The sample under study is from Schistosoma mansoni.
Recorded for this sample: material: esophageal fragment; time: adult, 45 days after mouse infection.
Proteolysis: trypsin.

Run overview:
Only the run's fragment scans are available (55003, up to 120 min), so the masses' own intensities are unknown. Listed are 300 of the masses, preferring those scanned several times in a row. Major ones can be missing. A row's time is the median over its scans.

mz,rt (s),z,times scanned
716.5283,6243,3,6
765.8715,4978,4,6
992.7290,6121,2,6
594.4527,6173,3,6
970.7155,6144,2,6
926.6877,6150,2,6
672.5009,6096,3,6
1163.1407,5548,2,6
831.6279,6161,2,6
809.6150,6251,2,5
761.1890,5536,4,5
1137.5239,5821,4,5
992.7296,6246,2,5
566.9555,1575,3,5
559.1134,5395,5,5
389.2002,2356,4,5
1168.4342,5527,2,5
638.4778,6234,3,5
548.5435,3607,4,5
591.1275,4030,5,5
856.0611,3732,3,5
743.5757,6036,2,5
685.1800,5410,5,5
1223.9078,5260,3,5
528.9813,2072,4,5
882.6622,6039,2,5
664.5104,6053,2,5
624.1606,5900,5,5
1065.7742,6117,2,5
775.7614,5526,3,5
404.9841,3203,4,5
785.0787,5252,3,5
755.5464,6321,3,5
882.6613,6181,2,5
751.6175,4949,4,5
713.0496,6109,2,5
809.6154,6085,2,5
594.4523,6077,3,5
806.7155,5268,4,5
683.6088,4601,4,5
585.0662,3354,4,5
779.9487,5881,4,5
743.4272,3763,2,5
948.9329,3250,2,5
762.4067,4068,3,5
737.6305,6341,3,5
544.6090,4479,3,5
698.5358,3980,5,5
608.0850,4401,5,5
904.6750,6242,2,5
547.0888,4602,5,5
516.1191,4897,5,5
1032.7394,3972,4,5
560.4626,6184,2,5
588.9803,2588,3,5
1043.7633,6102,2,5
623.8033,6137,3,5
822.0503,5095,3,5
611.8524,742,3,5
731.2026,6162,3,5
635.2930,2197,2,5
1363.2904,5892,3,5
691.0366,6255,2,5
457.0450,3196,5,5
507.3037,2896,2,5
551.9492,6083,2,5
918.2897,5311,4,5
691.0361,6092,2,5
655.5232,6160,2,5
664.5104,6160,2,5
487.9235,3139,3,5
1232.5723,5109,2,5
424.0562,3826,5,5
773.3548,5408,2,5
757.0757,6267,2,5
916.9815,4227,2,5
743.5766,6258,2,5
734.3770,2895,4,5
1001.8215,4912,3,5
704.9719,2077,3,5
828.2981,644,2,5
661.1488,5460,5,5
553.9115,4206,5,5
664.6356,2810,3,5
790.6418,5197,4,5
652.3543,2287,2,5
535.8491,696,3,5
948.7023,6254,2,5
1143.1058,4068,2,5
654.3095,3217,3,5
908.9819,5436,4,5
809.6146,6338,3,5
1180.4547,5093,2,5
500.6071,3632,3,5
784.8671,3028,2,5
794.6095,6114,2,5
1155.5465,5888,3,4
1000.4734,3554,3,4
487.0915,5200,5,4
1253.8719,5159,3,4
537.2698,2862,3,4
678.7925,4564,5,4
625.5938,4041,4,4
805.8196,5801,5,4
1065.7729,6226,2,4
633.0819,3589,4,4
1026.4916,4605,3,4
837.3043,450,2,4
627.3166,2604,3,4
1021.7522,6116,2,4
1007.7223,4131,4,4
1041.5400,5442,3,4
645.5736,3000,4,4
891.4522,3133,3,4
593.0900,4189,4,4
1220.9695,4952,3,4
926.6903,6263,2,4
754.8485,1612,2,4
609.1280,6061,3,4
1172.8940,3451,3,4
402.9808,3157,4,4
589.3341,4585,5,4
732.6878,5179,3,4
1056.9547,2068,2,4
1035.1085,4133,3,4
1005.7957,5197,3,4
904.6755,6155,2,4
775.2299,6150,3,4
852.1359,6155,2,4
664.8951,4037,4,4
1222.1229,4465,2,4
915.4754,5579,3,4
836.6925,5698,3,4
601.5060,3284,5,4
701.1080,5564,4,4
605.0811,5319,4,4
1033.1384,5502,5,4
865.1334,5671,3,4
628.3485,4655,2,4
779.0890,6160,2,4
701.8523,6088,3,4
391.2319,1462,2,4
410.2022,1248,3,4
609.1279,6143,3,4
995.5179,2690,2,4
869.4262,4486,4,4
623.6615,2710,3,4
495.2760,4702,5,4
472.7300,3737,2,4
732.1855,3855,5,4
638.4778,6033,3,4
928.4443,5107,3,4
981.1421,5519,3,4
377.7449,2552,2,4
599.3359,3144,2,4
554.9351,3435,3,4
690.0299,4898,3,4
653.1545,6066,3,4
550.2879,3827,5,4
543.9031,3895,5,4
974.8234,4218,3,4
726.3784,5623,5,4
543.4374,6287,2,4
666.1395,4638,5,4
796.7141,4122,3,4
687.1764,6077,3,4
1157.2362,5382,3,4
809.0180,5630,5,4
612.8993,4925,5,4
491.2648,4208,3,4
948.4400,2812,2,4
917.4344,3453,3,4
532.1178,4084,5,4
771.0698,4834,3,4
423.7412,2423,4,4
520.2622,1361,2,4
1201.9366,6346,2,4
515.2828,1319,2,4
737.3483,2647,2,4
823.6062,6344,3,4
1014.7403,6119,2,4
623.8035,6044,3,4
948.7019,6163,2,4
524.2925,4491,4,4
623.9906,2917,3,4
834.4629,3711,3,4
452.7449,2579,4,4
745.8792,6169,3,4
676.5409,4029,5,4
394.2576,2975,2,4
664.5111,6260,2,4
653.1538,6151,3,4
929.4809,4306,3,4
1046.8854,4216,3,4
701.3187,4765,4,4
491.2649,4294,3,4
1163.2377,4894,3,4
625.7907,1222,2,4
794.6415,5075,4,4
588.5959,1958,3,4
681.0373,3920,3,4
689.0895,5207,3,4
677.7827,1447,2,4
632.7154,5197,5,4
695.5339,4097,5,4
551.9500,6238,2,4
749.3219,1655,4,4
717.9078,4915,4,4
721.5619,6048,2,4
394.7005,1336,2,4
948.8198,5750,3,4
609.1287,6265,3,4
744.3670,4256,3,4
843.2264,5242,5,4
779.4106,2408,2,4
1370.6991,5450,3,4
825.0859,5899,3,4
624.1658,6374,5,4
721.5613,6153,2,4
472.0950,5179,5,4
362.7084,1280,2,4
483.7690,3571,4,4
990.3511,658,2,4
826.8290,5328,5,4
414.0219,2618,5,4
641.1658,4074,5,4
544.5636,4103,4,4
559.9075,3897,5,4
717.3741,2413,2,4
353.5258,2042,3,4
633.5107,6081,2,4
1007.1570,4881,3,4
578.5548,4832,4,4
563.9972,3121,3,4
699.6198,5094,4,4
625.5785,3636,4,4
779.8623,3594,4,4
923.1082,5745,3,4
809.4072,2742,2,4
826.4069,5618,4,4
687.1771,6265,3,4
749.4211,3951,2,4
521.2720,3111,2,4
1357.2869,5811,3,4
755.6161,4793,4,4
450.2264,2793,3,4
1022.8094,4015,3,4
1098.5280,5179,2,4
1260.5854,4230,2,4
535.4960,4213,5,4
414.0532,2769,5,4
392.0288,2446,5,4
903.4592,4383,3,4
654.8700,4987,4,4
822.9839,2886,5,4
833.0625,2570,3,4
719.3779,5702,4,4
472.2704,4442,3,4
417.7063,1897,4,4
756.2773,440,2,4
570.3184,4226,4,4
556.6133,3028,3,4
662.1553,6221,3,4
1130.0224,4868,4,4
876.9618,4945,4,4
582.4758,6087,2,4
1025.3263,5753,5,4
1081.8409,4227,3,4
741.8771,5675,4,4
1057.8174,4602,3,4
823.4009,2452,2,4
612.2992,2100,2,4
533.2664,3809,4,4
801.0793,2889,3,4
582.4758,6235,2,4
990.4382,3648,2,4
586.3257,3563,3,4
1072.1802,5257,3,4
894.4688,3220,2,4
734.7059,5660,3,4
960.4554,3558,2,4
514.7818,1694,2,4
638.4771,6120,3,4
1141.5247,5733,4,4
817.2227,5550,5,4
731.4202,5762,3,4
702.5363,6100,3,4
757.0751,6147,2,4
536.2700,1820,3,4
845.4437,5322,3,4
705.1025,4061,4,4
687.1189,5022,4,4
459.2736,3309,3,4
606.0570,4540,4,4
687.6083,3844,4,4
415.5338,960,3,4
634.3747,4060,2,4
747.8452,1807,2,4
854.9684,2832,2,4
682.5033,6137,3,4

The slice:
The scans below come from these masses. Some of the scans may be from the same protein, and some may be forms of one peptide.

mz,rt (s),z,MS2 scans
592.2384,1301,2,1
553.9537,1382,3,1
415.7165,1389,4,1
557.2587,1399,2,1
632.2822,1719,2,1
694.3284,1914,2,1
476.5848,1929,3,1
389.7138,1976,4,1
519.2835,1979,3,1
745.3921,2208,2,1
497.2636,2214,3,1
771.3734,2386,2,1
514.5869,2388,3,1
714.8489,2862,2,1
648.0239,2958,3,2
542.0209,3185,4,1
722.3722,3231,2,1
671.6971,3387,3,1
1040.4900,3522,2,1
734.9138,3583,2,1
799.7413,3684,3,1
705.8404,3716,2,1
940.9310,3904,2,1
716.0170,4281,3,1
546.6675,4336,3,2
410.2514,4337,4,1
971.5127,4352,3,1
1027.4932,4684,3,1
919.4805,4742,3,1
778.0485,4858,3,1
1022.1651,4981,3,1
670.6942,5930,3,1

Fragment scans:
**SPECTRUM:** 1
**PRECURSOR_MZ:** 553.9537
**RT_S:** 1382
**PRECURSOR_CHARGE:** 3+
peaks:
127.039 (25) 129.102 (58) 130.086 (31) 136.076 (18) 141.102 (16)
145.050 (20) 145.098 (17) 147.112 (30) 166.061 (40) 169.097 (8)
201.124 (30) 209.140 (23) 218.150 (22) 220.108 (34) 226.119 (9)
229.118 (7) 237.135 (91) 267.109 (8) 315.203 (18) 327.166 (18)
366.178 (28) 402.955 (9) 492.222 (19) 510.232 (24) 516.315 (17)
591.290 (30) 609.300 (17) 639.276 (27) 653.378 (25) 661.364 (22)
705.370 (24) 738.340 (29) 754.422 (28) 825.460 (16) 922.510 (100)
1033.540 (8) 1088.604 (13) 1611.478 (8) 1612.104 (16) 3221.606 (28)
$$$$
Ranked matches:
  VHEGSVEPATHNALAK | confident, 99%
From: Clathrin heavy chain (A0A3Q0KQD5)
Fragment annotation:
147.11  y1
218.15  y2
516.32  y5
653.38  y6
754.42  y7
825.46  y8
922.51  y9
237.14  b2
366.18  b3
510.23  b5
609.30  b6
738.34  b7
129.10  y1-H2O
130.09  y1-NH3
201.12  y2-NH3
1033.54  y10-H2O
492.22  b5-H2O
591.29  b6-H2O
209.14  a2
141.10  internal-PA-CO
169.10  internal-PA
229.12  internal-VE
267.11  internal-HE

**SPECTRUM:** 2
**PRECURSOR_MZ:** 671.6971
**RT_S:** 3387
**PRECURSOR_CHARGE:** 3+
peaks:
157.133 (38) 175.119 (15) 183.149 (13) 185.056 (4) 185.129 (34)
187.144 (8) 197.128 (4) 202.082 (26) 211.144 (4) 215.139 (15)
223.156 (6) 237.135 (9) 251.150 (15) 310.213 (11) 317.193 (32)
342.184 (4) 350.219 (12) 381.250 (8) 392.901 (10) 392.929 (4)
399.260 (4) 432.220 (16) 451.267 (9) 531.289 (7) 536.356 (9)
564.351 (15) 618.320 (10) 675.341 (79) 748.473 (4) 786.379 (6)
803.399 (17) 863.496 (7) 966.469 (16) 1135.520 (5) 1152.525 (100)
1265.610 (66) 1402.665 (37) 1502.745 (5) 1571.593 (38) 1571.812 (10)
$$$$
Ranked matches:
  LAITLVHLGEYQGSVDAAR | confident, 99%
From: Clathrin heavy chain (A0A3Q0KQD5)
Fragment annotation:
175.12  y1
317.19  y3
432.22  y4
531.29  y5
618.32  y6
675.34  y7
803.40  y8
966.47  y9
1152.53  y11
1265.61  y12
1402.67  y13
185.13  b2
399.26  b4
748.47  b7
786.38  y8-NH3
381.25  b4-H2O
157.13  a2
187.14  internal-IT-CO
197.13  internal-IT-H2O
215.14  internal-IT
223.16  internal-HL-CO
237.14  internal-VH
251.15  internal-HL
350.22  internal-LVH
451.27  internal-TLVH

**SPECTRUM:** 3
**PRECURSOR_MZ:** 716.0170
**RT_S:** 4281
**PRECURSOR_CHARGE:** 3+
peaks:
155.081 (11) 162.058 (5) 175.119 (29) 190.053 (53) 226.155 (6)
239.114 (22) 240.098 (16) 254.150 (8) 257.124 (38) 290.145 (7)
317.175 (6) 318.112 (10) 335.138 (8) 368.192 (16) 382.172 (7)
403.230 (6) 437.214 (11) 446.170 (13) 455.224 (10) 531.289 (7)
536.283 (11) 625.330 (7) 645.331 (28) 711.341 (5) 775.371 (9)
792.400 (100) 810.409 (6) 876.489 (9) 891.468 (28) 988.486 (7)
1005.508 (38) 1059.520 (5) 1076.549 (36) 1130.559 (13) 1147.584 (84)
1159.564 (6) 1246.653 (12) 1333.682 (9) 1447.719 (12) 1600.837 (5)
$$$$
Ranked matches:
  [+42.0106]-M[+15.9949]QQPGVNSVAANVFNQIDR | confident, 99%
From: Putative programmed cell death protein (A0A3Q0KMJ7)
Fragment annotation:
175.12  y1
290.15  y2
403.23  y3
531.29  y4
645.33  y5
792.40  y6
891.47  y7
1005.51  y8
1076.55  y9
1147.58  y10
1246.65  y11
1333.68  y12
1447.72  y13
190.05  b1
318.11  b2
446.17  b3
775.37  y6-NH3
988.49  y8-NH3
1059.52  y9-NH3
1130.56  y10-NH3
382.17  b3-CH4SO
162.06  a1
155.08  internal-PG
254.15  internal-PGV
257.12  internal-QQ
368.19  internal-PGVN
455.22  internal-PGVNS

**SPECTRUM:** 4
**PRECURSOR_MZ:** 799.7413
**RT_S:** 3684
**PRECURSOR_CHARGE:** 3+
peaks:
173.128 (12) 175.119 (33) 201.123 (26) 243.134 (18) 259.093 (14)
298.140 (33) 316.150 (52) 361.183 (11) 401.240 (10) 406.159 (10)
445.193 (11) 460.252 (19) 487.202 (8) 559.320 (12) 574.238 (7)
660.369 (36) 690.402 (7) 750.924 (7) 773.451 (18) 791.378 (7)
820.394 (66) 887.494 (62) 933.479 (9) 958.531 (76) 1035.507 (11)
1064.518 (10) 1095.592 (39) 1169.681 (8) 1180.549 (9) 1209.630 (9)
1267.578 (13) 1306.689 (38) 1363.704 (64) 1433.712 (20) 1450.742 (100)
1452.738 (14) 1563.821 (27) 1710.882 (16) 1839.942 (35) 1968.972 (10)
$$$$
Ranked matches:
  LSDLEEFISGPNHANITVVADR | confident, 99%
From: Clathrin heavy chain (A0A3Q0KQD5)
Fragment annotation:
175.12  y1
361.18  y3
460.25  y4
559.32  y5
660.37  y6
773.45  y7
887.49  y8
958.53  y9
1095.59  y10
1209.63  y11
1306.69  y12
1363.70  y13
1450.74  y14
1563.82  y15
1710.88  y16
1839.94  y17
1968.97  y18
201.12  b2
316.15  b3
1433.71  y14-NH3
298.14  b3-H2O
173.13  a2
243.13  internal-LE
259.09  internal-EE
406.16  internal-EEF
445.19  internal-SDLE
487.20  internal-DLEE

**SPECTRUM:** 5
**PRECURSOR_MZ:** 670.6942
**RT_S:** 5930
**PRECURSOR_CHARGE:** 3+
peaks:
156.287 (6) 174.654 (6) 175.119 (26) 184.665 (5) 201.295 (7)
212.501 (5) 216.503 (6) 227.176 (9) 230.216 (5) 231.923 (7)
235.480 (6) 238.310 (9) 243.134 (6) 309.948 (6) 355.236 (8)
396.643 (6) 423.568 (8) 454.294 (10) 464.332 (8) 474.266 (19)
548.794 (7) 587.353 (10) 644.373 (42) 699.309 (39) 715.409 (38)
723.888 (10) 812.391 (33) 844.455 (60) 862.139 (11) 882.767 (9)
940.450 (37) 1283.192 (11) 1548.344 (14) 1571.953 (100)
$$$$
Ranked matches:
  GHFDELIQLLEAGLGLER | confident, 99%
From: Clathrin heavy chain (A0A3Q0KQD5)
Fragment annotation:
175.12  y1
474.27  y4
587.35  y5
644.37  y6
715.41  y7
844.46  y8
699.31  b6
812.39  b7
940.45  b8
227.18  internal-LI
243.13  internal-EL
355.24  internal-LIQ

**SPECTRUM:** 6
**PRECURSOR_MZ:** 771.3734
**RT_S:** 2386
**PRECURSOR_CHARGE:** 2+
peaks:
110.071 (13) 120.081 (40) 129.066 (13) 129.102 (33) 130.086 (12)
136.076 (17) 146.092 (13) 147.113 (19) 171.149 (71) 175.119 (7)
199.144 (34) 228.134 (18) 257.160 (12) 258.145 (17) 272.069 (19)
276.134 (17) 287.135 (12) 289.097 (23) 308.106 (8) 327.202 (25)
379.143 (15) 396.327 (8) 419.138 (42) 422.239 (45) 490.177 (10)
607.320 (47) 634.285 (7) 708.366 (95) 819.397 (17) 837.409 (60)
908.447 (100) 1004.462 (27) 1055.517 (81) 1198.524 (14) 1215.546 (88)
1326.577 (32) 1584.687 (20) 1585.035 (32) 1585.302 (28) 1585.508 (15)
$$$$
Ranked matches:
  VVQC[+57.0215]FAETGQFQK | confident, 99%
From: Clathrin heavy chain (A0A3Q0KQD5)
Fragment annotation:
147.11  y1
422.24  y3
607.32  y5
708.37  y6
837.41  y7
908.45  y8
1055.52  y9
1215.55  y10
199.14  b2
327.20  b3
129.10  y1-H2O
130.09  y1-NH3
257.16  y2-H2O
258.15  y2-NH3
819.40  y7-H2O
1198.52  y10-NH3
1326.58  y11-NH3
171.15  a2
228.13  internal-VQ
276.13  internal-QF
287.14  internal-TGQ
289.10  internal-QC[+57.0215]
308.11  internal-C[+57.0215]F
379.14  internal-C[+57.0215]FA
120.08  Imm-F

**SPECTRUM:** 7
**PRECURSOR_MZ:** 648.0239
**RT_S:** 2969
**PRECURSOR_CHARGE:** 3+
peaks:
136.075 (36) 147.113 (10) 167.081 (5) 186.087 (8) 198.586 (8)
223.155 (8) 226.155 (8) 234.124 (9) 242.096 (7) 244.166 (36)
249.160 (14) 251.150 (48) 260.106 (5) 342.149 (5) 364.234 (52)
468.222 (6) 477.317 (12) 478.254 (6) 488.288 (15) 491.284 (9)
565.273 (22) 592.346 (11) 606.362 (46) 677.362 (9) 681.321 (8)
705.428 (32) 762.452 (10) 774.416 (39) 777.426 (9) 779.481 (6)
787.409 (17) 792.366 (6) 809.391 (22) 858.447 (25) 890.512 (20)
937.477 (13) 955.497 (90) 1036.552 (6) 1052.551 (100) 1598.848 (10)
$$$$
Ranked matches:
  LHIIEVGQPPAGNQPFPK | confident, 99%
From: Clathrin heavy chain (A0A3Q0KQD5)
Fragment annotation:
147.11  y1
244.17  y2
488.29  y4
787.41  y7
858.45  y8
955.50  y9
478.25  y9++
1052.55  y10
251.15  b2
364.23  b3
477.32  b4
606.36  b5
705.43  b6
762.45  b7
890.51  b8
226.16  y2-H2O
223.16  a2
186.09  internal-GQ
468.22  internal-PAGNQ
565.27  internal-PPAGNQ

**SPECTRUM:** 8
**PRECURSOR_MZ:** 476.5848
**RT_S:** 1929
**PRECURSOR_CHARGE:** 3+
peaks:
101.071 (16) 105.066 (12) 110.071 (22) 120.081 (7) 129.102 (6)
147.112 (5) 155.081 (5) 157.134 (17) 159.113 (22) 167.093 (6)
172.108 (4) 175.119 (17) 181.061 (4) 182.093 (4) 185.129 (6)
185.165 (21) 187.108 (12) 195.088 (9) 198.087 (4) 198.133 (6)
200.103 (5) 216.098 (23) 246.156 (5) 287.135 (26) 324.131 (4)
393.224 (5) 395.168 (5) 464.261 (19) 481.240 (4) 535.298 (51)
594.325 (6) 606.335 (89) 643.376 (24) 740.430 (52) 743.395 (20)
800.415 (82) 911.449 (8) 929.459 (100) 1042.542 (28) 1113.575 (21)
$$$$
Ranked matches:
  VSQAIEGHAAAFAR | confident, 99%
From: Clathrin heavy chain (A0A3Q0KQD5)
Fragment annotation:
175.12  y1
246.16  y2
393.22  y3
464.26  y4
535.30  y5
606.34  y6
743.40  y7
800.42  y8
929.46  y9
1042.54  y10
1113.58  y11
187.11  b2
911.45  y9-H2O
159.11  a2
157.13  internal-AI-CO
167.09  internal-GH-CO
172.11  internal-QA-CO
185.13  internal-AI
195.09  internal-GH
198.09  internal-SQ-H2O
200.10  internal-QA
216.10  internal-SQ
287.14  internal-SQA
324.13  internal-EGH
395.17  internal-EGHA
101.07  Imm-Q
110.07  Imm-H
120.08  Imm-F

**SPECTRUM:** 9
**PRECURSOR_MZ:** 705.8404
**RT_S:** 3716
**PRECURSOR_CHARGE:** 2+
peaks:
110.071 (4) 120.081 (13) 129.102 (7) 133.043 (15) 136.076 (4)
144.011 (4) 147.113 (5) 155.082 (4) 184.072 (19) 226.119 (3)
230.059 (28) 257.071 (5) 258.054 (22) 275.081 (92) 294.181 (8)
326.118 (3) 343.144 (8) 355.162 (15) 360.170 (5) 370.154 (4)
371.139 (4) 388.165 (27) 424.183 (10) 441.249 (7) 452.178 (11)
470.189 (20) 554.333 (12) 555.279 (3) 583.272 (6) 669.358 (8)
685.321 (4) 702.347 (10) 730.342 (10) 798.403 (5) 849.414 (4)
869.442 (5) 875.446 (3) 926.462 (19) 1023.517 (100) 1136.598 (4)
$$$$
Ranked matches:
  C[+57.0215]NLPGAEDLFFK | confident, 99%
From: Clathrin heavy chain (A0A3Q0KQD5)
Fragment annotation:
147.11  y1
294.18  y2
441.25  y3
554.33  y4
669.36  y5
798.40  y6
869.44  y7
926.46  y8
1023.52  y9
1136.60  y10
275.08  b2
388.17  b3
129.10  y1-H2O
257.07  b2-H2O
258.05  b2-NH3
370.15  b3-H2O
371.14  b3-NH3
133.04  a1
360.17  a3
155.08  internal-PG
226.12  internal-PGA
355.16  internal-PGAE
470.19  internal-PGAED
583.27  internal-PGAEDL
120.08  Imm-F

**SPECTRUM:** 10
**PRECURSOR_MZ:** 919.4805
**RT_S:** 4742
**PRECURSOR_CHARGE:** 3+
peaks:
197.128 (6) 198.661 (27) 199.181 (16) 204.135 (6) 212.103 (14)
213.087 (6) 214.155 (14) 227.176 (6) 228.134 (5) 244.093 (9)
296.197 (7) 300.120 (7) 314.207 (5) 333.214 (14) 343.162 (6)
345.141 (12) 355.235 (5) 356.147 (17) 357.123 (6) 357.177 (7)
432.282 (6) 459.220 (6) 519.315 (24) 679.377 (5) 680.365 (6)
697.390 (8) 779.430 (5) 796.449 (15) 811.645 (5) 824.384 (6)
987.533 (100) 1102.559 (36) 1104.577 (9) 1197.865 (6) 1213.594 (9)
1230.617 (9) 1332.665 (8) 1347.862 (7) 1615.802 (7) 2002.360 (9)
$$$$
Ranked matches:
  QLIDQVVQTALSETQDPEEISVSVK | probable, 90%
From: Clathrin heavy chain (A0A3Q0KQD5)
Fragment annotation:
333.21  y3
432.28  y4
519.32  y5
987.53  y9
1102.56  y10
1230.62  y11
355.24  b3
697.39  b6
796.45  b7
1213.59  y11-NH3
679.38  b6-H2O
680.37  b6-NH3
779.43  b7-NH3
214.16  a2
199.18  internal-LI-CO
213.09  internal-DP
227.18  internal-LI
228.13  internal-QV
244.09  internal-DQ
343.16  internal-DQV
345.14  internal-TQD
356.15  internal-PEE
357.18  internal-IDQ

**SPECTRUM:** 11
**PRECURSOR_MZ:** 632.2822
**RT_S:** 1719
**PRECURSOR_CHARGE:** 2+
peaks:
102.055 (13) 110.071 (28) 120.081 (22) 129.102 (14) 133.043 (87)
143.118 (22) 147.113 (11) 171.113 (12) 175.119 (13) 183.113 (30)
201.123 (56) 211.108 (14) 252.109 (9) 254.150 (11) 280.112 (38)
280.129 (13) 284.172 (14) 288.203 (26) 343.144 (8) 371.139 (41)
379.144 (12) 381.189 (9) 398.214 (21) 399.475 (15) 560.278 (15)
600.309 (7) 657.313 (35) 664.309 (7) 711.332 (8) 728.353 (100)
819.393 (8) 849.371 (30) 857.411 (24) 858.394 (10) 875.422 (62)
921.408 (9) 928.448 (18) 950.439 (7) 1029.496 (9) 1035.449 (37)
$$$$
Ranked matches:
  EVC[+57.0215]FAC[+57.0215]VNHK | confident, 99%
From: Clathrin heavy chain (A0A3Q0KQD5)
Fragment annotation:
147.11  y1
284.17  y2
398.21  y3
657.31  y5
728.35  y6
875.42  y7
1035.45  y8
129.10  y1-H2O
381.19  y3-NH3
858.39  y7-NH3
211.11  b2-H2O
371.14  b3-H2O
102.06  a1
201.12  a2
252.11  internal-NH
379.14  internal-C[+57.0215]FA
110.07  Imm-H
120.08  Imm-F
133.04  Imm-C(cam)

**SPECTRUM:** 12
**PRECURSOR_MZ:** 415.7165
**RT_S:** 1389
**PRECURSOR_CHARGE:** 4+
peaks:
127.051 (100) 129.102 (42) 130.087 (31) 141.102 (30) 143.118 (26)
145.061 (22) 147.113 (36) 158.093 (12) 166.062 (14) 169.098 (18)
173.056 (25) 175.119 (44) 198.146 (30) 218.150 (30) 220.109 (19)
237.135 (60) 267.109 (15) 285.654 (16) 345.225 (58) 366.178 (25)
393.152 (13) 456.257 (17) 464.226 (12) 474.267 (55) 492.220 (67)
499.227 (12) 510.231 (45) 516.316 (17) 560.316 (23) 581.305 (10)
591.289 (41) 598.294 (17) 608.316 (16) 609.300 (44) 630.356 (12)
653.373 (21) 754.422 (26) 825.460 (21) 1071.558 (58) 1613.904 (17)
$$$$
Same neutral mass as scan 1, in a different charge state and at about the same time. Recurring here: that scan's b5, b6, y1, y2, y5, y6, y7 and y8.
Ranked matches:
  VHEGSVEPATHNALAK | confident, 99%
From: Clathrin heavy chain (A0A3Q0KQD5)
Fragment annotation:
147.11  y1
218.15  y2
516.32  y5
653.37  y6
754.42  y7
825.46  y8
237.14  b2
366.18  b3
510.23  b5
609.30  b6
129.10  y1-H2O
130.09  y1-NH3
492.22  b5-H2O
591.29  b6-H2O
581.31  a6

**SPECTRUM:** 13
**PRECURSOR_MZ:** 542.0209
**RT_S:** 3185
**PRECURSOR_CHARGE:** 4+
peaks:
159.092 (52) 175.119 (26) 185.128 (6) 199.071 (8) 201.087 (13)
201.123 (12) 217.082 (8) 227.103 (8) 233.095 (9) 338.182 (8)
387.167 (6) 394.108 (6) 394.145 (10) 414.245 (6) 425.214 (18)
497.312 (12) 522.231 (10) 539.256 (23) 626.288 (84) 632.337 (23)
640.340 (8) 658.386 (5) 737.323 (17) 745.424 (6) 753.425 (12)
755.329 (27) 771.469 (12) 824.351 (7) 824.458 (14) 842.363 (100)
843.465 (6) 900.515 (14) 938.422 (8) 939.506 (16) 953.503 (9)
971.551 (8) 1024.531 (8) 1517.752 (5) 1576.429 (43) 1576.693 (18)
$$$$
Ranked matches:
  RKEPELWAEALSESNSYR | confident, 99%
From: Clathrin heavy chain (A0A3Q0KQD5)
Fragment annotation:
175.12  y1
338.18  y2
425.21  y3
539.26  y4
626.29  y5
755.33  y6
842.36  y7
414.25  b3
640.34  b5
753.43  b6
939.51  b7
522.23  y4-NH3
737.32  y6-H2O
824.35  y7-H2O
938.42  y8-NH3
199.07  internal-SE-H2O
201.09  internal-AE
201.12  internal-LS
217.08  internal-SE
227.10  internal-EP
387.17  internal-WAE
159.09  Imm-W
Probably mixed in: IAELELLQR, charge 2, m/z 542.82; its peaks: b2 185.13, y5 658.39, y6 771.47, y7 900.52, y8 971.55

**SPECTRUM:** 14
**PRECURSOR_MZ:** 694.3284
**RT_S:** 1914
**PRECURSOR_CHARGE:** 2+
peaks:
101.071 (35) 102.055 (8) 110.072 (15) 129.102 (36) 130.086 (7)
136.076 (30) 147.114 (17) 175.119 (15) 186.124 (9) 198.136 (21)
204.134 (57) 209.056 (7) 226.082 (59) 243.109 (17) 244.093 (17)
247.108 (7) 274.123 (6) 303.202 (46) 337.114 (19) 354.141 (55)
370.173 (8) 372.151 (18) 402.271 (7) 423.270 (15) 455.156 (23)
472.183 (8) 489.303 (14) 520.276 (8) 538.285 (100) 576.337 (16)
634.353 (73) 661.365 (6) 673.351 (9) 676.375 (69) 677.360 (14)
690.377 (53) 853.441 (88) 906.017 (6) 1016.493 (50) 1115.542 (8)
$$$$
Ranked matches:
  ENQYYNSSVVGK | confident, 99%
From: Clathrin heavy chain (A0A3Q0KQD5)
Fragment annotation:
147.11  y1
204.13  y2
303.20  y3
402.27  y4
489.30  y5
576.34  y6
690.38  y7
853.44  y8
244.09  b2
372.15  b3
129.10  y1-H2O
130.09  y1-NH3
186.12  y2-H2O
673.35  y7-NH3
226.08  b2-H2O
354.14  b3-H2O
102.06  a1
243.11  internal-NQ
101.07  Imm-Q
136.08  Imm-Y

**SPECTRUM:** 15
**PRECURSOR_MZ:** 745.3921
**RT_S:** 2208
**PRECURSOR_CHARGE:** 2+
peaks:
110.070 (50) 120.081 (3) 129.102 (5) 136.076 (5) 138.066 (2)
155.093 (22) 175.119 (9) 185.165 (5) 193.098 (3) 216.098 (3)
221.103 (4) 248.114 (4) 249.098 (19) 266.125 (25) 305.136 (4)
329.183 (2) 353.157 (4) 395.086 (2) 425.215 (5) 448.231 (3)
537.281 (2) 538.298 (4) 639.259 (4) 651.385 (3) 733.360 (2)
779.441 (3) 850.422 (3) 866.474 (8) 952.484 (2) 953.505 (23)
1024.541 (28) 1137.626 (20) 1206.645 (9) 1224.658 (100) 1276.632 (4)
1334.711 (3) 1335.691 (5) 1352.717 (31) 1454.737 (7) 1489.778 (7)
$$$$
Ranked matches:
  HQSLASSQIISYR | confident, 99%
From: Clathrin heavy chain (A0A3Q0KQD5)
Fragment annotation:
175.12  y1
425.22  y3
538.30  y4
651.39  y5
779.44  y6
866.47  y7
953.51  y8
1024.54  y9
1137.63  y10
1224.66  y11
1352.72  y12
266.13  b2
353.16  b3
537.28  b5
952.48  b9
1206.65  y11-H2O
1334.71  y12-H2O
1335.69  y12-NH3
248.11  b2-H2O
249.10  b2-NH3
448.23  b4-H2O
1489.78  prec
216.10  internal-QS
329.18  internal-QSL
110.07  Imm-H
136.08  Imm-Y

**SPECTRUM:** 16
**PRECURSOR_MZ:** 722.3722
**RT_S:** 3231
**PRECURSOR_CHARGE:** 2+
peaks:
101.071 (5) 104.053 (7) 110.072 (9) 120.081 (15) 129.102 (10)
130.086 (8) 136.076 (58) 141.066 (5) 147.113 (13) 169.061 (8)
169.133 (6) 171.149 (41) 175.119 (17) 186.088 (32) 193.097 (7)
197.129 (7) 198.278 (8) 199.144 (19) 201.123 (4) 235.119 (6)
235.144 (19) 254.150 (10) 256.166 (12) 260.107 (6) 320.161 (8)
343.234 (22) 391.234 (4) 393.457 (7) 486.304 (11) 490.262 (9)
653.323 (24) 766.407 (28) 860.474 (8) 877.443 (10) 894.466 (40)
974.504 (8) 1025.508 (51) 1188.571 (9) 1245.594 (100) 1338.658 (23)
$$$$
Ranked matches:
  VVGYMQLYSVER | confident, 99%
From: Clathrin heavy chain (A0A3Q0KQD5)
Fragment annotation:
175.12  y1
490.26  y4
653.32  y5
766.41  y6
894.47  y7
1025.51  y8
1188.57  y9
1245.59  y10
199.14  b2
256.17  b3
877.44  y7-NH3
171.15  a2
260.11  internal-MQ
320.16  internal-VGY
101.07  Imm-Q
104.05  Imm-M
136.08  Imm-Y

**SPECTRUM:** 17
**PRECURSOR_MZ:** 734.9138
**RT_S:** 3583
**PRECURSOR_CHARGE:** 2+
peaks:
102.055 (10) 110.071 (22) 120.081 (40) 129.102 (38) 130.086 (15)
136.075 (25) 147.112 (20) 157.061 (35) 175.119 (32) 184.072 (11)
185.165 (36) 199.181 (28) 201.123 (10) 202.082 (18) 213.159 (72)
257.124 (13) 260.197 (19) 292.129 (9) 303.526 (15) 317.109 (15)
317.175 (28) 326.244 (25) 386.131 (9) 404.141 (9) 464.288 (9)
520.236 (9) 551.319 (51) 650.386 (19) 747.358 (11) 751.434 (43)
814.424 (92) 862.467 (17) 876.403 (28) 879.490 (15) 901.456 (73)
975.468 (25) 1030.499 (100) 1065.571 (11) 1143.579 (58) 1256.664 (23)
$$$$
Ranked matches:
  LVLIESPSNPLMR | confident, 99%
From: cystathionine gamma-lyase (A0A5K4EHM9)
Fragment annotation:
175.12  y1
814.42  y7
901.46  y8
1030.50  y9
1143.58  y10
1256.66  y11
213.16  b2
326.24  b3
185.17  a2
184.07  internal-SN-H2O
202.08  internal-SN
102.06  Imm-E

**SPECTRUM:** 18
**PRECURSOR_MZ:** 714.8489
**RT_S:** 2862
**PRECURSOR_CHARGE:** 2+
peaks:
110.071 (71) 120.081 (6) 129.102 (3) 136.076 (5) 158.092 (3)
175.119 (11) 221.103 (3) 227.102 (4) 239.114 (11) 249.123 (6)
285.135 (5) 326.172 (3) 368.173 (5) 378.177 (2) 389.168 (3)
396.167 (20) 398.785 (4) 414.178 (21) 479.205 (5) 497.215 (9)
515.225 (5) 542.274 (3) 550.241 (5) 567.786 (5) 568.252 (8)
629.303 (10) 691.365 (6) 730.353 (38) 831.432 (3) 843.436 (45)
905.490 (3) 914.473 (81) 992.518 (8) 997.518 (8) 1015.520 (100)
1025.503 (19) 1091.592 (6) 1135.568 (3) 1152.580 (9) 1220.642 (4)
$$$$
Ranked matches:
  EFHTALTSFGYR | confident, 99%
From: Putative programmed cell death protein (A0A3Q0KMJ7)
Fragment annotation:
175.12  y1
542.27  y4
629.30  y5
730.35  y6
843.44  y7
914.47  y8
1015.52  y9
1152.58  y10
414.18  b3
515.23  b4
158.09  y1-NH3
378.18  y3-NH3
997.52  y9-H2O
567.79  y10-H2O++
396.17  b3-H2O
497.22  b4-H2O
568.25  b5-H2O
249.12  a2
221.10  internal-HT-H2O
239.11  internal-HT
285.14  internal-FH
110.07  Imm-H
120.08  Imm-F
136.08  Imm-Y

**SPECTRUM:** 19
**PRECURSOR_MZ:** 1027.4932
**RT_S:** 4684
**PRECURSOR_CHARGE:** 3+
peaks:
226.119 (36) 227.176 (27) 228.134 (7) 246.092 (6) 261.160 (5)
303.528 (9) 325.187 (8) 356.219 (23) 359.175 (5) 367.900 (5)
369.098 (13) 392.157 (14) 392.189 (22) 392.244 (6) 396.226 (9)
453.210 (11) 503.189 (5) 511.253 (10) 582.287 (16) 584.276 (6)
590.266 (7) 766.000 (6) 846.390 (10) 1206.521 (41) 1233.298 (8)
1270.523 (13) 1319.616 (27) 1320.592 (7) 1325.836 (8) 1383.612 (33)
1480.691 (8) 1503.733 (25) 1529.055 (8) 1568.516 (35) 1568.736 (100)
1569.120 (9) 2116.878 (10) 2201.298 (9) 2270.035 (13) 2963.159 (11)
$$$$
Ranked matches:
  LLEMNLMSAPQVADAILGNQM[+15.9949]FSHYDR | possible, 60%
  something else | possible, 40%
From: Clathrin heavy chain (A0A3Q0KQD5), if the peptide is right
Fragment annotation:
453.21  y3
590.27  y4
1270.52  y10
1383.61  y11
227.18  b2
356.22  b3
1319.62  y11-CH4SO
1503.73  y13-CH4SO
584.28  b5-NH3

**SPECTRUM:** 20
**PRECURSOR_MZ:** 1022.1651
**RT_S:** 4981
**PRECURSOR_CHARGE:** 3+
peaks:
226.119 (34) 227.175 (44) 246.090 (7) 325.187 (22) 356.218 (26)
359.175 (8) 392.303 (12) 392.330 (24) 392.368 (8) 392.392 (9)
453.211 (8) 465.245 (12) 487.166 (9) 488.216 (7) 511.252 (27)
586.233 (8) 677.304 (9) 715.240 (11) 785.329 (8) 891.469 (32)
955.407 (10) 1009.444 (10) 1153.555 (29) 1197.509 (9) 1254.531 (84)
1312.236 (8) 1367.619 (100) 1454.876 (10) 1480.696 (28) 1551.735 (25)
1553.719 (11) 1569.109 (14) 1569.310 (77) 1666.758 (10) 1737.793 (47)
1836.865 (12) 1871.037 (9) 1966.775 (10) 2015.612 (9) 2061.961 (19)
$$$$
Ranked matches:
  LLEMNLMSAPQVADAILGNQMFSHYDR | confident, 99%
From: Clathrin heavy chain (A0A3Q0KQD5)
Fragment annotation:
453.21  y3
677.30  y5
955.41  y7
1197.51  y9
1254.53  y10
1367.62  y11
1480.70  y12
1551.74  y13
1666.76  y14
1737.79  y15
1836.87  y16
2061.96  y18
227.18  b2
356.22  b3
226.12  internal-PQ
246.09  internal-MN
325.19  internal-PQV
359.18  internal-MNL
488.22  internal-LEMN
511.25  internal-PQVAD

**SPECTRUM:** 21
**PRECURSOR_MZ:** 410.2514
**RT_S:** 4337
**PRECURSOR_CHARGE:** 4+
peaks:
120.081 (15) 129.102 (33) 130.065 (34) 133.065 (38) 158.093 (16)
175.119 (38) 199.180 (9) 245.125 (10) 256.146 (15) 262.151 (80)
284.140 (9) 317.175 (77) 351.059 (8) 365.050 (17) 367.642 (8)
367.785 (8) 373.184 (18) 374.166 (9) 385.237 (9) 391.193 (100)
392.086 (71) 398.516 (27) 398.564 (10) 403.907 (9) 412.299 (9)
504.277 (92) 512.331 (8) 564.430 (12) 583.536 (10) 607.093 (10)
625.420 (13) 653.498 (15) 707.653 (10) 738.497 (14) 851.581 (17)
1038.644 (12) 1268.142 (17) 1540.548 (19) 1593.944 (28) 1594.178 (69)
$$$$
Ranked matches:
  NRLKLLLPWLESR | confident, 99%
From: Clathrin heavy chain (A0A3Q0KQD5)
Fragment annotation:
175.12  y1
262.15  y2
391.19  y3
504.28  y4
512.33  b4
625.42  b5
738.50  b6
851.58  b7
158.09  y1-NH3
245.13  y2-NH3
373.18  y3-H2O
374.17  y3-NH3
256.15  internal-PW-CO
284.14  internal-PW

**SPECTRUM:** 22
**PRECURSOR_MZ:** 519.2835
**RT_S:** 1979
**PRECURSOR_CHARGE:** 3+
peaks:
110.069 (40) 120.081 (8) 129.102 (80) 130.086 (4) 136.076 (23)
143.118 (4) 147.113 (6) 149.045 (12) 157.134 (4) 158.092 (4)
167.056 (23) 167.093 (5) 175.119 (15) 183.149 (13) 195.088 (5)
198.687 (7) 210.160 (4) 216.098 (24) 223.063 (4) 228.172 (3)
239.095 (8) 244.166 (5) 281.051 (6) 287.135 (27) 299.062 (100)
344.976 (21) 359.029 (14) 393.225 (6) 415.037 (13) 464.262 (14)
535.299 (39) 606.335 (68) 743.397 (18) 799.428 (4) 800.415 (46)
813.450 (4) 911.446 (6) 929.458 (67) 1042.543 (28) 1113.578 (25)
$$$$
Against scan 8, this peptide measures about 128.10 Da heavier. Recurring here: that scan's y4, y5, y6, y7, y8, y9, y10 and y11.
Ranked matches:
  KVSQAIEGHAAAFAR | confident, 99%
From: Clathrin heavy chain (A0A3Q0KQD5)
Fragment annotation:
175.12  y1
393.23  y3
464.26  y4
535.30  y5
606.34  y6
743.40  y7
800.42  y8
929.46  y9
1042.54  y10
1113.58  y11
228.17  b2
813.45  b8
158.09  y1-NH3
911.45  y9-H2O
210.16  b2-H2O
167.09  internal-GH-CO
195.09  internal-GH
216.10  internal-SQ
287.14  internal-SQA
110.07  Imm-H
120.08  Imm-F

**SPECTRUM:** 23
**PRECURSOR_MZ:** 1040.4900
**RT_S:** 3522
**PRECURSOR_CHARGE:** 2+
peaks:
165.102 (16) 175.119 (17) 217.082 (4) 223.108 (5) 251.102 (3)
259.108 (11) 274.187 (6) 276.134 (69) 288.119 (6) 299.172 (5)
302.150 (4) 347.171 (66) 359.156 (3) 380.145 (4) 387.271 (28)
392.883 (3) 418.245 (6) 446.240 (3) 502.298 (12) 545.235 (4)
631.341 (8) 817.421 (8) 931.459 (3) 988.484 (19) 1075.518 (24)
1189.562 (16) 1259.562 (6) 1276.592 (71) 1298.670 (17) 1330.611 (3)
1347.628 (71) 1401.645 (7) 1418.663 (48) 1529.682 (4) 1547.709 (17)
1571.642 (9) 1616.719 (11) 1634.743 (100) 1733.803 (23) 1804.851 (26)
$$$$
Ranked matches:
  FQAVSEAASNSGNWEDLVR | confident, 99%
From: Clathrin heavy chain (A0A3Q0KQD5)
Fragment annotation:
175.12  y1
274.19  y2
387.27  y3
502.30  y4
631.34  y5
817.42  y6
931.46  y7
988.48  y8
1075.52  y9
1189.56  y10
1276.59  y11
1347.63  y12
1418.66  y13
1547.71  y14
1634.74  y15
1733.80  y16
1804.85  y17
276.13  b2
347.17  b3
446.24  b4
1259.56  y11-NH3
1330.61  y12-NH3
1401.65  y13-NH3
1616.72  y15-H2O
259.11  b2-NH3
418.25  a4
217.08  internal-SE
288.12  internal-SEA
299.17  internal-QAV
359.16  internal-SEAA

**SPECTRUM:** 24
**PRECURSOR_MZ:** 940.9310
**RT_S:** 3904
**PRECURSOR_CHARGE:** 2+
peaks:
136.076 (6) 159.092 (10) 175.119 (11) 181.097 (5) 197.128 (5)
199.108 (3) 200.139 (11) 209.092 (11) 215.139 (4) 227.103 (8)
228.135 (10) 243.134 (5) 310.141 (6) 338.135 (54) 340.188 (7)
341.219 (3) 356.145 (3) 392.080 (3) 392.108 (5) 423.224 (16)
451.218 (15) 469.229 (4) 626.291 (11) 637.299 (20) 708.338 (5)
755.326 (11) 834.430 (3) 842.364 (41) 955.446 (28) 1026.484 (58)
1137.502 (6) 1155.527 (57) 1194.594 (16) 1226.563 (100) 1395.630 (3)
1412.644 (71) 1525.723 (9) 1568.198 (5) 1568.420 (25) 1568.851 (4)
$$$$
Compared with scan 13, this peptide measures about 284.21 Da lighter. The peaks in common include scan 13's y1, y5, y6 and y7. Moved by the same mass: that scan's b6 to 469.23 (b4 here).
Ranked matches:
  EPELWAEALSESNSYR | probable, 90%
From: Clathrin heavy chain (A0A3Q0KQD5)
Fragment annotation:
175.12  y1
626.29  y5
755.33  y6
842.36  y7
955.45  y8
1026.48  y9
1155.53  y10
1226.56  y11
1412.64  y12
1525.72  y13
227.10  b2
356.15  b3
469.23  b4
209.09  b2-H2O
338.14  b3-H2O
451.22  b4-H2O
637.30  b5-H2O
708.34  b6-H2O
199.11  a2
215.14  internal-EL-CO
243.13  internal-EL
340.19  internal-PEL
136.08  Imm-Y
159.09  Imm-W

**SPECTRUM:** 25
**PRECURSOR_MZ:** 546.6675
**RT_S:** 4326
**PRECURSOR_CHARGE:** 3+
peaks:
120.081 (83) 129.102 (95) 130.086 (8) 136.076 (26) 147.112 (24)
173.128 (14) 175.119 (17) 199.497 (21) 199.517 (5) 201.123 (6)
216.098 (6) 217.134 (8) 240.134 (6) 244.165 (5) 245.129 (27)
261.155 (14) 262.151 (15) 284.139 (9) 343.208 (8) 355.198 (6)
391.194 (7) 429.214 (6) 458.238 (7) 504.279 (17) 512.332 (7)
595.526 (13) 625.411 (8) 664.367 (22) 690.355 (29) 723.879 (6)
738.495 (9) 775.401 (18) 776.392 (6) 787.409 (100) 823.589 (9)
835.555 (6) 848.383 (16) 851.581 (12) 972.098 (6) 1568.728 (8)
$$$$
The same neutral mass as scan 21, in a different charge state and at about the same time. The peaks in common include scan 21's b4, b5, b6, b7, y1, y2, y3 and y4.
Ranked matches:
  NRLKLLLPWLESR | confident, 99%
From: Clathrin heavy chain (A0A3Q0KQD5)
Fragment annotation:
175.12  y1
262.15  y2
391.19  y3
504.28  y4
690.36  y5
787.41  y6
512.33  b4
625.41  b5
738.50  b6
851.58  b7
823.59  a7
429.21  internal-WLE

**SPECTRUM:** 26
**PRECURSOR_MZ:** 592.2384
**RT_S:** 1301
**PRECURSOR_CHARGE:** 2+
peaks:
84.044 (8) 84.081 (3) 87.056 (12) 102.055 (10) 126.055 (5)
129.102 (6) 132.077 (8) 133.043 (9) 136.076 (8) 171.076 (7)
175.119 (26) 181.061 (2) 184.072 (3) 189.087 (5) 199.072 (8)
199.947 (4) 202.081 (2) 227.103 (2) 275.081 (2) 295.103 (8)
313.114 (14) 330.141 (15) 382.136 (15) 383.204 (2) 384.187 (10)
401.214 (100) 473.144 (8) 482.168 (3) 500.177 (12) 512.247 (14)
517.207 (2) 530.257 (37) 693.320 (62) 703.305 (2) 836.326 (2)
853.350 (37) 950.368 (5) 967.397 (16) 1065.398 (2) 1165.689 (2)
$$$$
Ranked matches:
  ESNC[+57.0215]YEPER | confident, 99%
From: Clathrin heavy chain (A0A3Q0KQD5)
Fragment annotation:
175.12  y1
401.21  y3
530.26  y4
693.32  y5
853.35  y6
967.40  y7
383.20  y3-H2O
384.19  y3-NH3
512.25  y4-H2O
836.33  y6-NH3
950.37  y7-NH3
199.07  b2-H2O
313.11  b3-H2O
473.14  b4-H2O
102.06  a1
189.09  a2
184.07  internal-SN-H2O
202.08  internal-SN
227.10  internal-EP
275.08  internal-NC[+57.0215]
84.04  Imm-E-H2O
87.06  Imm-N
133.04  Imm-C(cam)
136.08  Imm-Y

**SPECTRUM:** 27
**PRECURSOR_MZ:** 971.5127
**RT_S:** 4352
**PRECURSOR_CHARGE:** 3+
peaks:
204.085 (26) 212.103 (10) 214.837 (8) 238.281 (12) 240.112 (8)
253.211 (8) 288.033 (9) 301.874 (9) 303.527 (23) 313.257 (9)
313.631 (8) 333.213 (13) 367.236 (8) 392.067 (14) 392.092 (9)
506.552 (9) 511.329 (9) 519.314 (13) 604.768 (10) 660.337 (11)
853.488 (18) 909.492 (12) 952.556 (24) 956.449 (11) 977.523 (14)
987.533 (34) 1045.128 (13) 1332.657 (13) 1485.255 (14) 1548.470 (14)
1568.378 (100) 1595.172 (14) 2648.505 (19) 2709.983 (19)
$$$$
Compared with scan 10, this peptide measures about 156.10 Da heavier. Recurring here: that scan's y3, y5 and y9. Moved by the same mass: that scan's b3 to 511.33 (b4 here), b6 to 853.49 (b7 here), b7 to 952.56 (b8 here).
Ranked matches:
  RQLIDQVVQTALSETQDPEEISVSVK | possible, 60%
  something else | possible, 40%
From: Clathrin heavy chain (A0A3Q0KQD5), if the peptide is right
Fragment annotation:
333.21  y3
519.31  y5
987.53  y9
511.33  b4
853.49  b7
952.56  b8

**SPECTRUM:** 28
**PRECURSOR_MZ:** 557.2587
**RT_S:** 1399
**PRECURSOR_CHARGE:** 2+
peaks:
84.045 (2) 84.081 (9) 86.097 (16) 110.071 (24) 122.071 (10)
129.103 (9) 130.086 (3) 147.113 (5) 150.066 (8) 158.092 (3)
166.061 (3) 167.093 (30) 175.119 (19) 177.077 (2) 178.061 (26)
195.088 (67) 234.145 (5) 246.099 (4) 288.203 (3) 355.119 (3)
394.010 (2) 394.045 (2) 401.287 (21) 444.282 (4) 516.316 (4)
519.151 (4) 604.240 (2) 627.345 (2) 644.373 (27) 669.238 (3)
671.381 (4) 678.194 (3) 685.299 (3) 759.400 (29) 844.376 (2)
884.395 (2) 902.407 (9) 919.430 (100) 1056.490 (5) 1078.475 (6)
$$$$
Ranked matches:
  GHC[+57.0215]DQDLIR | confident, 99%
From: Clathrin heavy chain (A0A3Q0KQD5)
Fragment annotation:
175.12  y1
288.20  y2
401.29  y3
516.32  y4
644.37  y5
759.40  y6
919.43  y7
1056.49  y8
195.09  b2
355.12  b3
158.09  y1-NH3
627.35  y5-NH3
902.41  y7-NH3
177.08  b2-H2O
167.09  a2
519.15  internal-C[+57.0215]DQD
84.05  Imm-Q-NH3
86.10  Imm-L/I
110.07  Imm-H

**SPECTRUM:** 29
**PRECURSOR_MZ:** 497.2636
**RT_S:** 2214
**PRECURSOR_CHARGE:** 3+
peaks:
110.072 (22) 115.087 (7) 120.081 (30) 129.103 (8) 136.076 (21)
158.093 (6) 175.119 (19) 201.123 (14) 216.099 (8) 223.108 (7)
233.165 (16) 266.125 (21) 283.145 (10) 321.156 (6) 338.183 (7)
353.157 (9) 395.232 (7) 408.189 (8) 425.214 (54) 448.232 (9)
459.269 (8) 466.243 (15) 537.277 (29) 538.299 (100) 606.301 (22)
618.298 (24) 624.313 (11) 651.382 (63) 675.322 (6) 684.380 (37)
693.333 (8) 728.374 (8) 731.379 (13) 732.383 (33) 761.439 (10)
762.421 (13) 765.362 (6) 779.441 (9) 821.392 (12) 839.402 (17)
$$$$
The same neutral mass as scan 15, at another charge and at about the same time. Recurring here: that scan's b2, b3, b5, y1, y3, y4, y5 and y6.
Ranked matches:
  HQSLASSQIISYR | confident, 99%
From: Clathrin heavy chain (A0A3Q0KQD5)
Fragment annotation:
175.12  y1
338.18  y2
425.21  y3
538.30  y4
651.38  y5
779.44  y6
266.13  b2
353.16  b3
466.24  b4
537.28  b5
624.31  b6
839.40  b8
158.09  y1-NH3
321.16  y2-NH3
408.19  y3-NH3
762.42  y6-NH3
448.23  b4-H2O
606.30  b6-H2O
693.33  b7-H2O
821.39  b8-H2O
201.12  internal-SL
216.10  internal-QS
110.07  Imm-H
136.08  Imm-Y

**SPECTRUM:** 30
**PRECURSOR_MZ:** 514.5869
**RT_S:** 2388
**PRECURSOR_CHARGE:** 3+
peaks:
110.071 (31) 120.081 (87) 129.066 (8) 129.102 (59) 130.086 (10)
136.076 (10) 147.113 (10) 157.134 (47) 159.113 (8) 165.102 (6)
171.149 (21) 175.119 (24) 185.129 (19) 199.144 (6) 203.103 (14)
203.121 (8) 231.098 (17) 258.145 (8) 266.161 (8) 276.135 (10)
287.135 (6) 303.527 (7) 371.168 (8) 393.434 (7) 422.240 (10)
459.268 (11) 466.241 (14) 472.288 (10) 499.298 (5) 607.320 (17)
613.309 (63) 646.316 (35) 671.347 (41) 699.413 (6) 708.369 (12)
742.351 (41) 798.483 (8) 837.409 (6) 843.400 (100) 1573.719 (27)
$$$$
Same neutral mass as scan 6, at another charge and at about the same time. The peaks in common include that scan's b2, y1, y3, y5, y6 and y7.
Ranked matches:
  VVQC[+57.0215]FAETGQFQK | confident, 99%
From: Clathrin heavy chain (A0A3Q0KQD5)
Fragment annotation:
147.11  y1
422.24  y3
607.32  y5
708.37  y6
837.41  y7
199.14  b2
129.10  y1-H2O
130.09  y1-NH3
258.15  y2-NH3
171.15  a2
287.14  internal-TGQ
120.08  Imm-F

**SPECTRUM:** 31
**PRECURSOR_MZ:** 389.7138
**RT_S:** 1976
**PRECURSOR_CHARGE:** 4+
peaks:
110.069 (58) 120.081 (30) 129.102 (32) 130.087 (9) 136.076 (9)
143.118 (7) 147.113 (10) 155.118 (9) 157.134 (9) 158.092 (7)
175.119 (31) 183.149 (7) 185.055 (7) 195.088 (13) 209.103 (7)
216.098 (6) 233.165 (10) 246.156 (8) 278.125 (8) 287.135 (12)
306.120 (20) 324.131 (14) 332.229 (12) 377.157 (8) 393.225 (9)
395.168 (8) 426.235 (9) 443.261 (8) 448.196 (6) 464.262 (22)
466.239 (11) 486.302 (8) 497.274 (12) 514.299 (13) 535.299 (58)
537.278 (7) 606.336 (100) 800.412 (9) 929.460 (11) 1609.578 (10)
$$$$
Same neutral mass as scan 22, at another charge and at about the same time. Recurring here: that scan's y1, y3, y4, y5, y6, y8 and y9.
Ranked matches:
  KVSQAIEGHAAAFAR | confident, 99%
From: Clathrin heavy chain (A0A3Q0KQD5)
Fragment annotation:
175.12  y1
246.16  y2
393.23  y3
464.26  y4
535.30  y5
606.34  y6
800.41  y8
929.46  y9
443.26  b4
514.30  b5
158.09  y1-NH3
426.24  b4-NH3
497.27  b5-NH3
486.30  a5
195.09  internal-GH
209.10  internal-HA
216.10  internal-SQ
287.14  internal-SQA
306.12  internal-EGH-H2O
324.13  internal-EGH
395.17  internal-EGHA
110.07  Imm-H
120.08  Imm-F

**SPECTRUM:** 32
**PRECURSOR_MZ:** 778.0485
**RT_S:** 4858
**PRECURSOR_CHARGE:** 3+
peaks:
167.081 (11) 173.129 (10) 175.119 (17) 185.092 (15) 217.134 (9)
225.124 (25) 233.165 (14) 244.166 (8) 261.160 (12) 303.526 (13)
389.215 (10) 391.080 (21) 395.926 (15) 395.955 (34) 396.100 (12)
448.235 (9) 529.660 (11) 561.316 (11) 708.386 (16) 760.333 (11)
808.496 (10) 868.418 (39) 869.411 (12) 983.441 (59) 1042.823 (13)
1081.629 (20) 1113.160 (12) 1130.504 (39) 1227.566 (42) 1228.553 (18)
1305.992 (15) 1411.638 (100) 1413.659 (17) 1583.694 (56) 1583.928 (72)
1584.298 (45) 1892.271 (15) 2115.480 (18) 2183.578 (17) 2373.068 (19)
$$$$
Ranked matches:
  FIQYAAGAVPSPFDC[+57.0215]FLC[+57.0215]LR | confident, 99%
From: cystathionine gamma-lyase (A0A5K4EHM9)
Fragment annotation:
175.12  y1
448.24  y3
561.32  y4
708.39  y5
868.42  y6
983.44  y7
1130.50  y8
1227.57  y9
1411.64  y11
261.16  b2
389.22  b3
233.17  a2

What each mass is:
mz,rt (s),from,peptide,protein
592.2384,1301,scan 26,ESNC[+57.0215]YEPER,Clathrin heavy chain (A0A3Q0KQD5)
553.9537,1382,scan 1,VHEGSVEPATHNALAK,Clathrin heavy chain (A0A3Q0KQD5)
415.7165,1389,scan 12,VHEGSVEPATHNALAK,Clathrin heavy chain (A0A3Q0KQD5)
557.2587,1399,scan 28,GHC[+57.0215]DQDLIR,Clathrin heavy chain (A0A3Q0KQD5)
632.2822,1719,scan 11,EVC[+57.0215]FAC[+57.0215]VNHK,Clathrin heavy chain (A0A3Q0KQD5)
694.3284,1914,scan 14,ENQYYNSSVVGK,Clathrin heavy chain (A0A3Q0KQD5)
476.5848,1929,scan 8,VSQAIEGHAAAFAR,Clathrin heavy chain (A0A3Q0KQD5)
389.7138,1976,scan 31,KVSQAIEGHAAAFAR,Clathrin heavy chain (A0A3Q0KQD5)
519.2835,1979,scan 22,KVSQAIEGHAAAFAR,Clathrin heavy chain (A0A3Q0KQD5)
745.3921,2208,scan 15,HQSLASSQIISYR,Clathrin heavy chain (A0A3Q0KQD5)
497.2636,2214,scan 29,HQSLASSQIISYR,Clathrin heavy chain (A0A3Q0KQD5)
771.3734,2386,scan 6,VVQC[+57.0215]FAETGQFQK,Clathrin heavy chain (A0A3Q0KQD5)
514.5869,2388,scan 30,VVQC[+57.0215]FAETGQFQK,Clathrin heavy chain (A0A3Q0KQD5)
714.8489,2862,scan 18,EFHTALTSFGYR,Putative programmed cell death protein (A0A3Q0KMJ7)
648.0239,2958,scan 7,LHIIEVGQPPAGNQPFPK,Clathrin heavy chain (A0A3Q0KQD5)
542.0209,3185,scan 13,RKEPELWAEALSESNSYR,Clathrin heavy chain (A0A3Q0KQD5)
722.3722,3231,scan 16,VVGYMQLYSVER,Clathrin heavy chain (A0A3Q0KQD5)
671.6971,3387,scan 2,LAITLVHLGEYQGSVDAAR,Clathrin heavy chain (A0A3Q0KQD5)
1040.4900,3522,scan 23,FQAVSEAASNSGNWEDLVR,Clathrin heavy chain (A0A3Q0KQD5)
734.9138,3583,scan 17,LVLIESPSNPLMR,cystathionine gamma-lyase (A0A5K4EHM9)
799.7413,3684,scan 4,LSDLEEFISGPNHANITVVADR,Clathrin heavy chain (A0A3Q0KQD5)
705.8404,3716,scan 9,C[+57.0215]NLPGAEDLFFK,Clathrin heavy chain (A0A3Q0KQD5)
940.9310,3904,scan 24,EPELWAEALSESNSYR,Clathrin heavy chain (A0A3Q0KQD5)
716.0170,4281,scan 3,[+42.0106]-M[+15.9949]QQPGVNSVAANVFNQIDR,Putative programmed cell death protein (A0A3Q0KMJ7)
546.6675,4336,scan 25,NRLKLLLPWLESR,Clathrin heavy chain (A0A3Q0KQD5)
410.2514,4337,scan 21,NRLKLLLPWLESR,Clathrin heavy chain (A0A3Q0KQD5)
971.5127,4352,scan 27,RQLIDQVVQTALSETQDPEEISVSVK (uncertain),"Clathrin heavy chain (A0A3Q0KQD5), if the peptide is right"
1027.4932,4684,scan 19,LLEMNLMSAPQVADAILGNQM[+15.9949]FSHYDR (uncertain),"Clathrin heavy chain (A0A3Q0KQD5), if the peptide is right"
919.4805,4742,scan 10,QLIDQVVQTALSETQDPEEISVSVK,Clathrin heavy chain (A0A3Q0KQD5)
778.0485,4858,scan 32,FIQYAAGAVPSPFDC[+57.0215]FLC[+57.0215]LR,cystathionine gamma-lyase (A0A5K4EHM9)
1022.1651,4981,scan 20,LLEMNLMSAPQVADAILGNQMFSHYDR,Clathrin heavy chain (A0A3Q0KQD5)
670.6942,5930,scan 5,GHFDELIQLLEAGLGLER,Clathrin heavy chain (A0A3Q0KQD5)

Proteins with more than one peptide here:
- Scans 1, 2, 4, 5, 6, 7, 8, 9, 10, 11, 12, 13, 14, 15, 16, 20, 21, 22, 23, 24, 25, 26, 28, 29, 30 and 31: 21 peptides of Clathrin heavy chain (A0A3Q0KQD5). These scans cover residues 146-158, 178-204, 229-246, 356-367, 489-501, 585-611, 751-759, 854-882, 897-908, 925-933, 951-968, 970-994, 1138-1156, 1184-1205, 1228-1246, 1256-1265 and 1295-1312 of its 1685 residues. Scans 19 and 27 may belong here too.
- Scans 3 and 18: 2 peptides of Putative programmed cell death protein (A0A3Q0KMJ7). These scans cover residues 1-19 and 96-107 of its 174 residues.
- Scans 17 and 32: 2 peptides of cystathionine gamma-lyase (A0A5K4EHM9). These scans cover residues 165-177 and 252-271 of its 433 residues.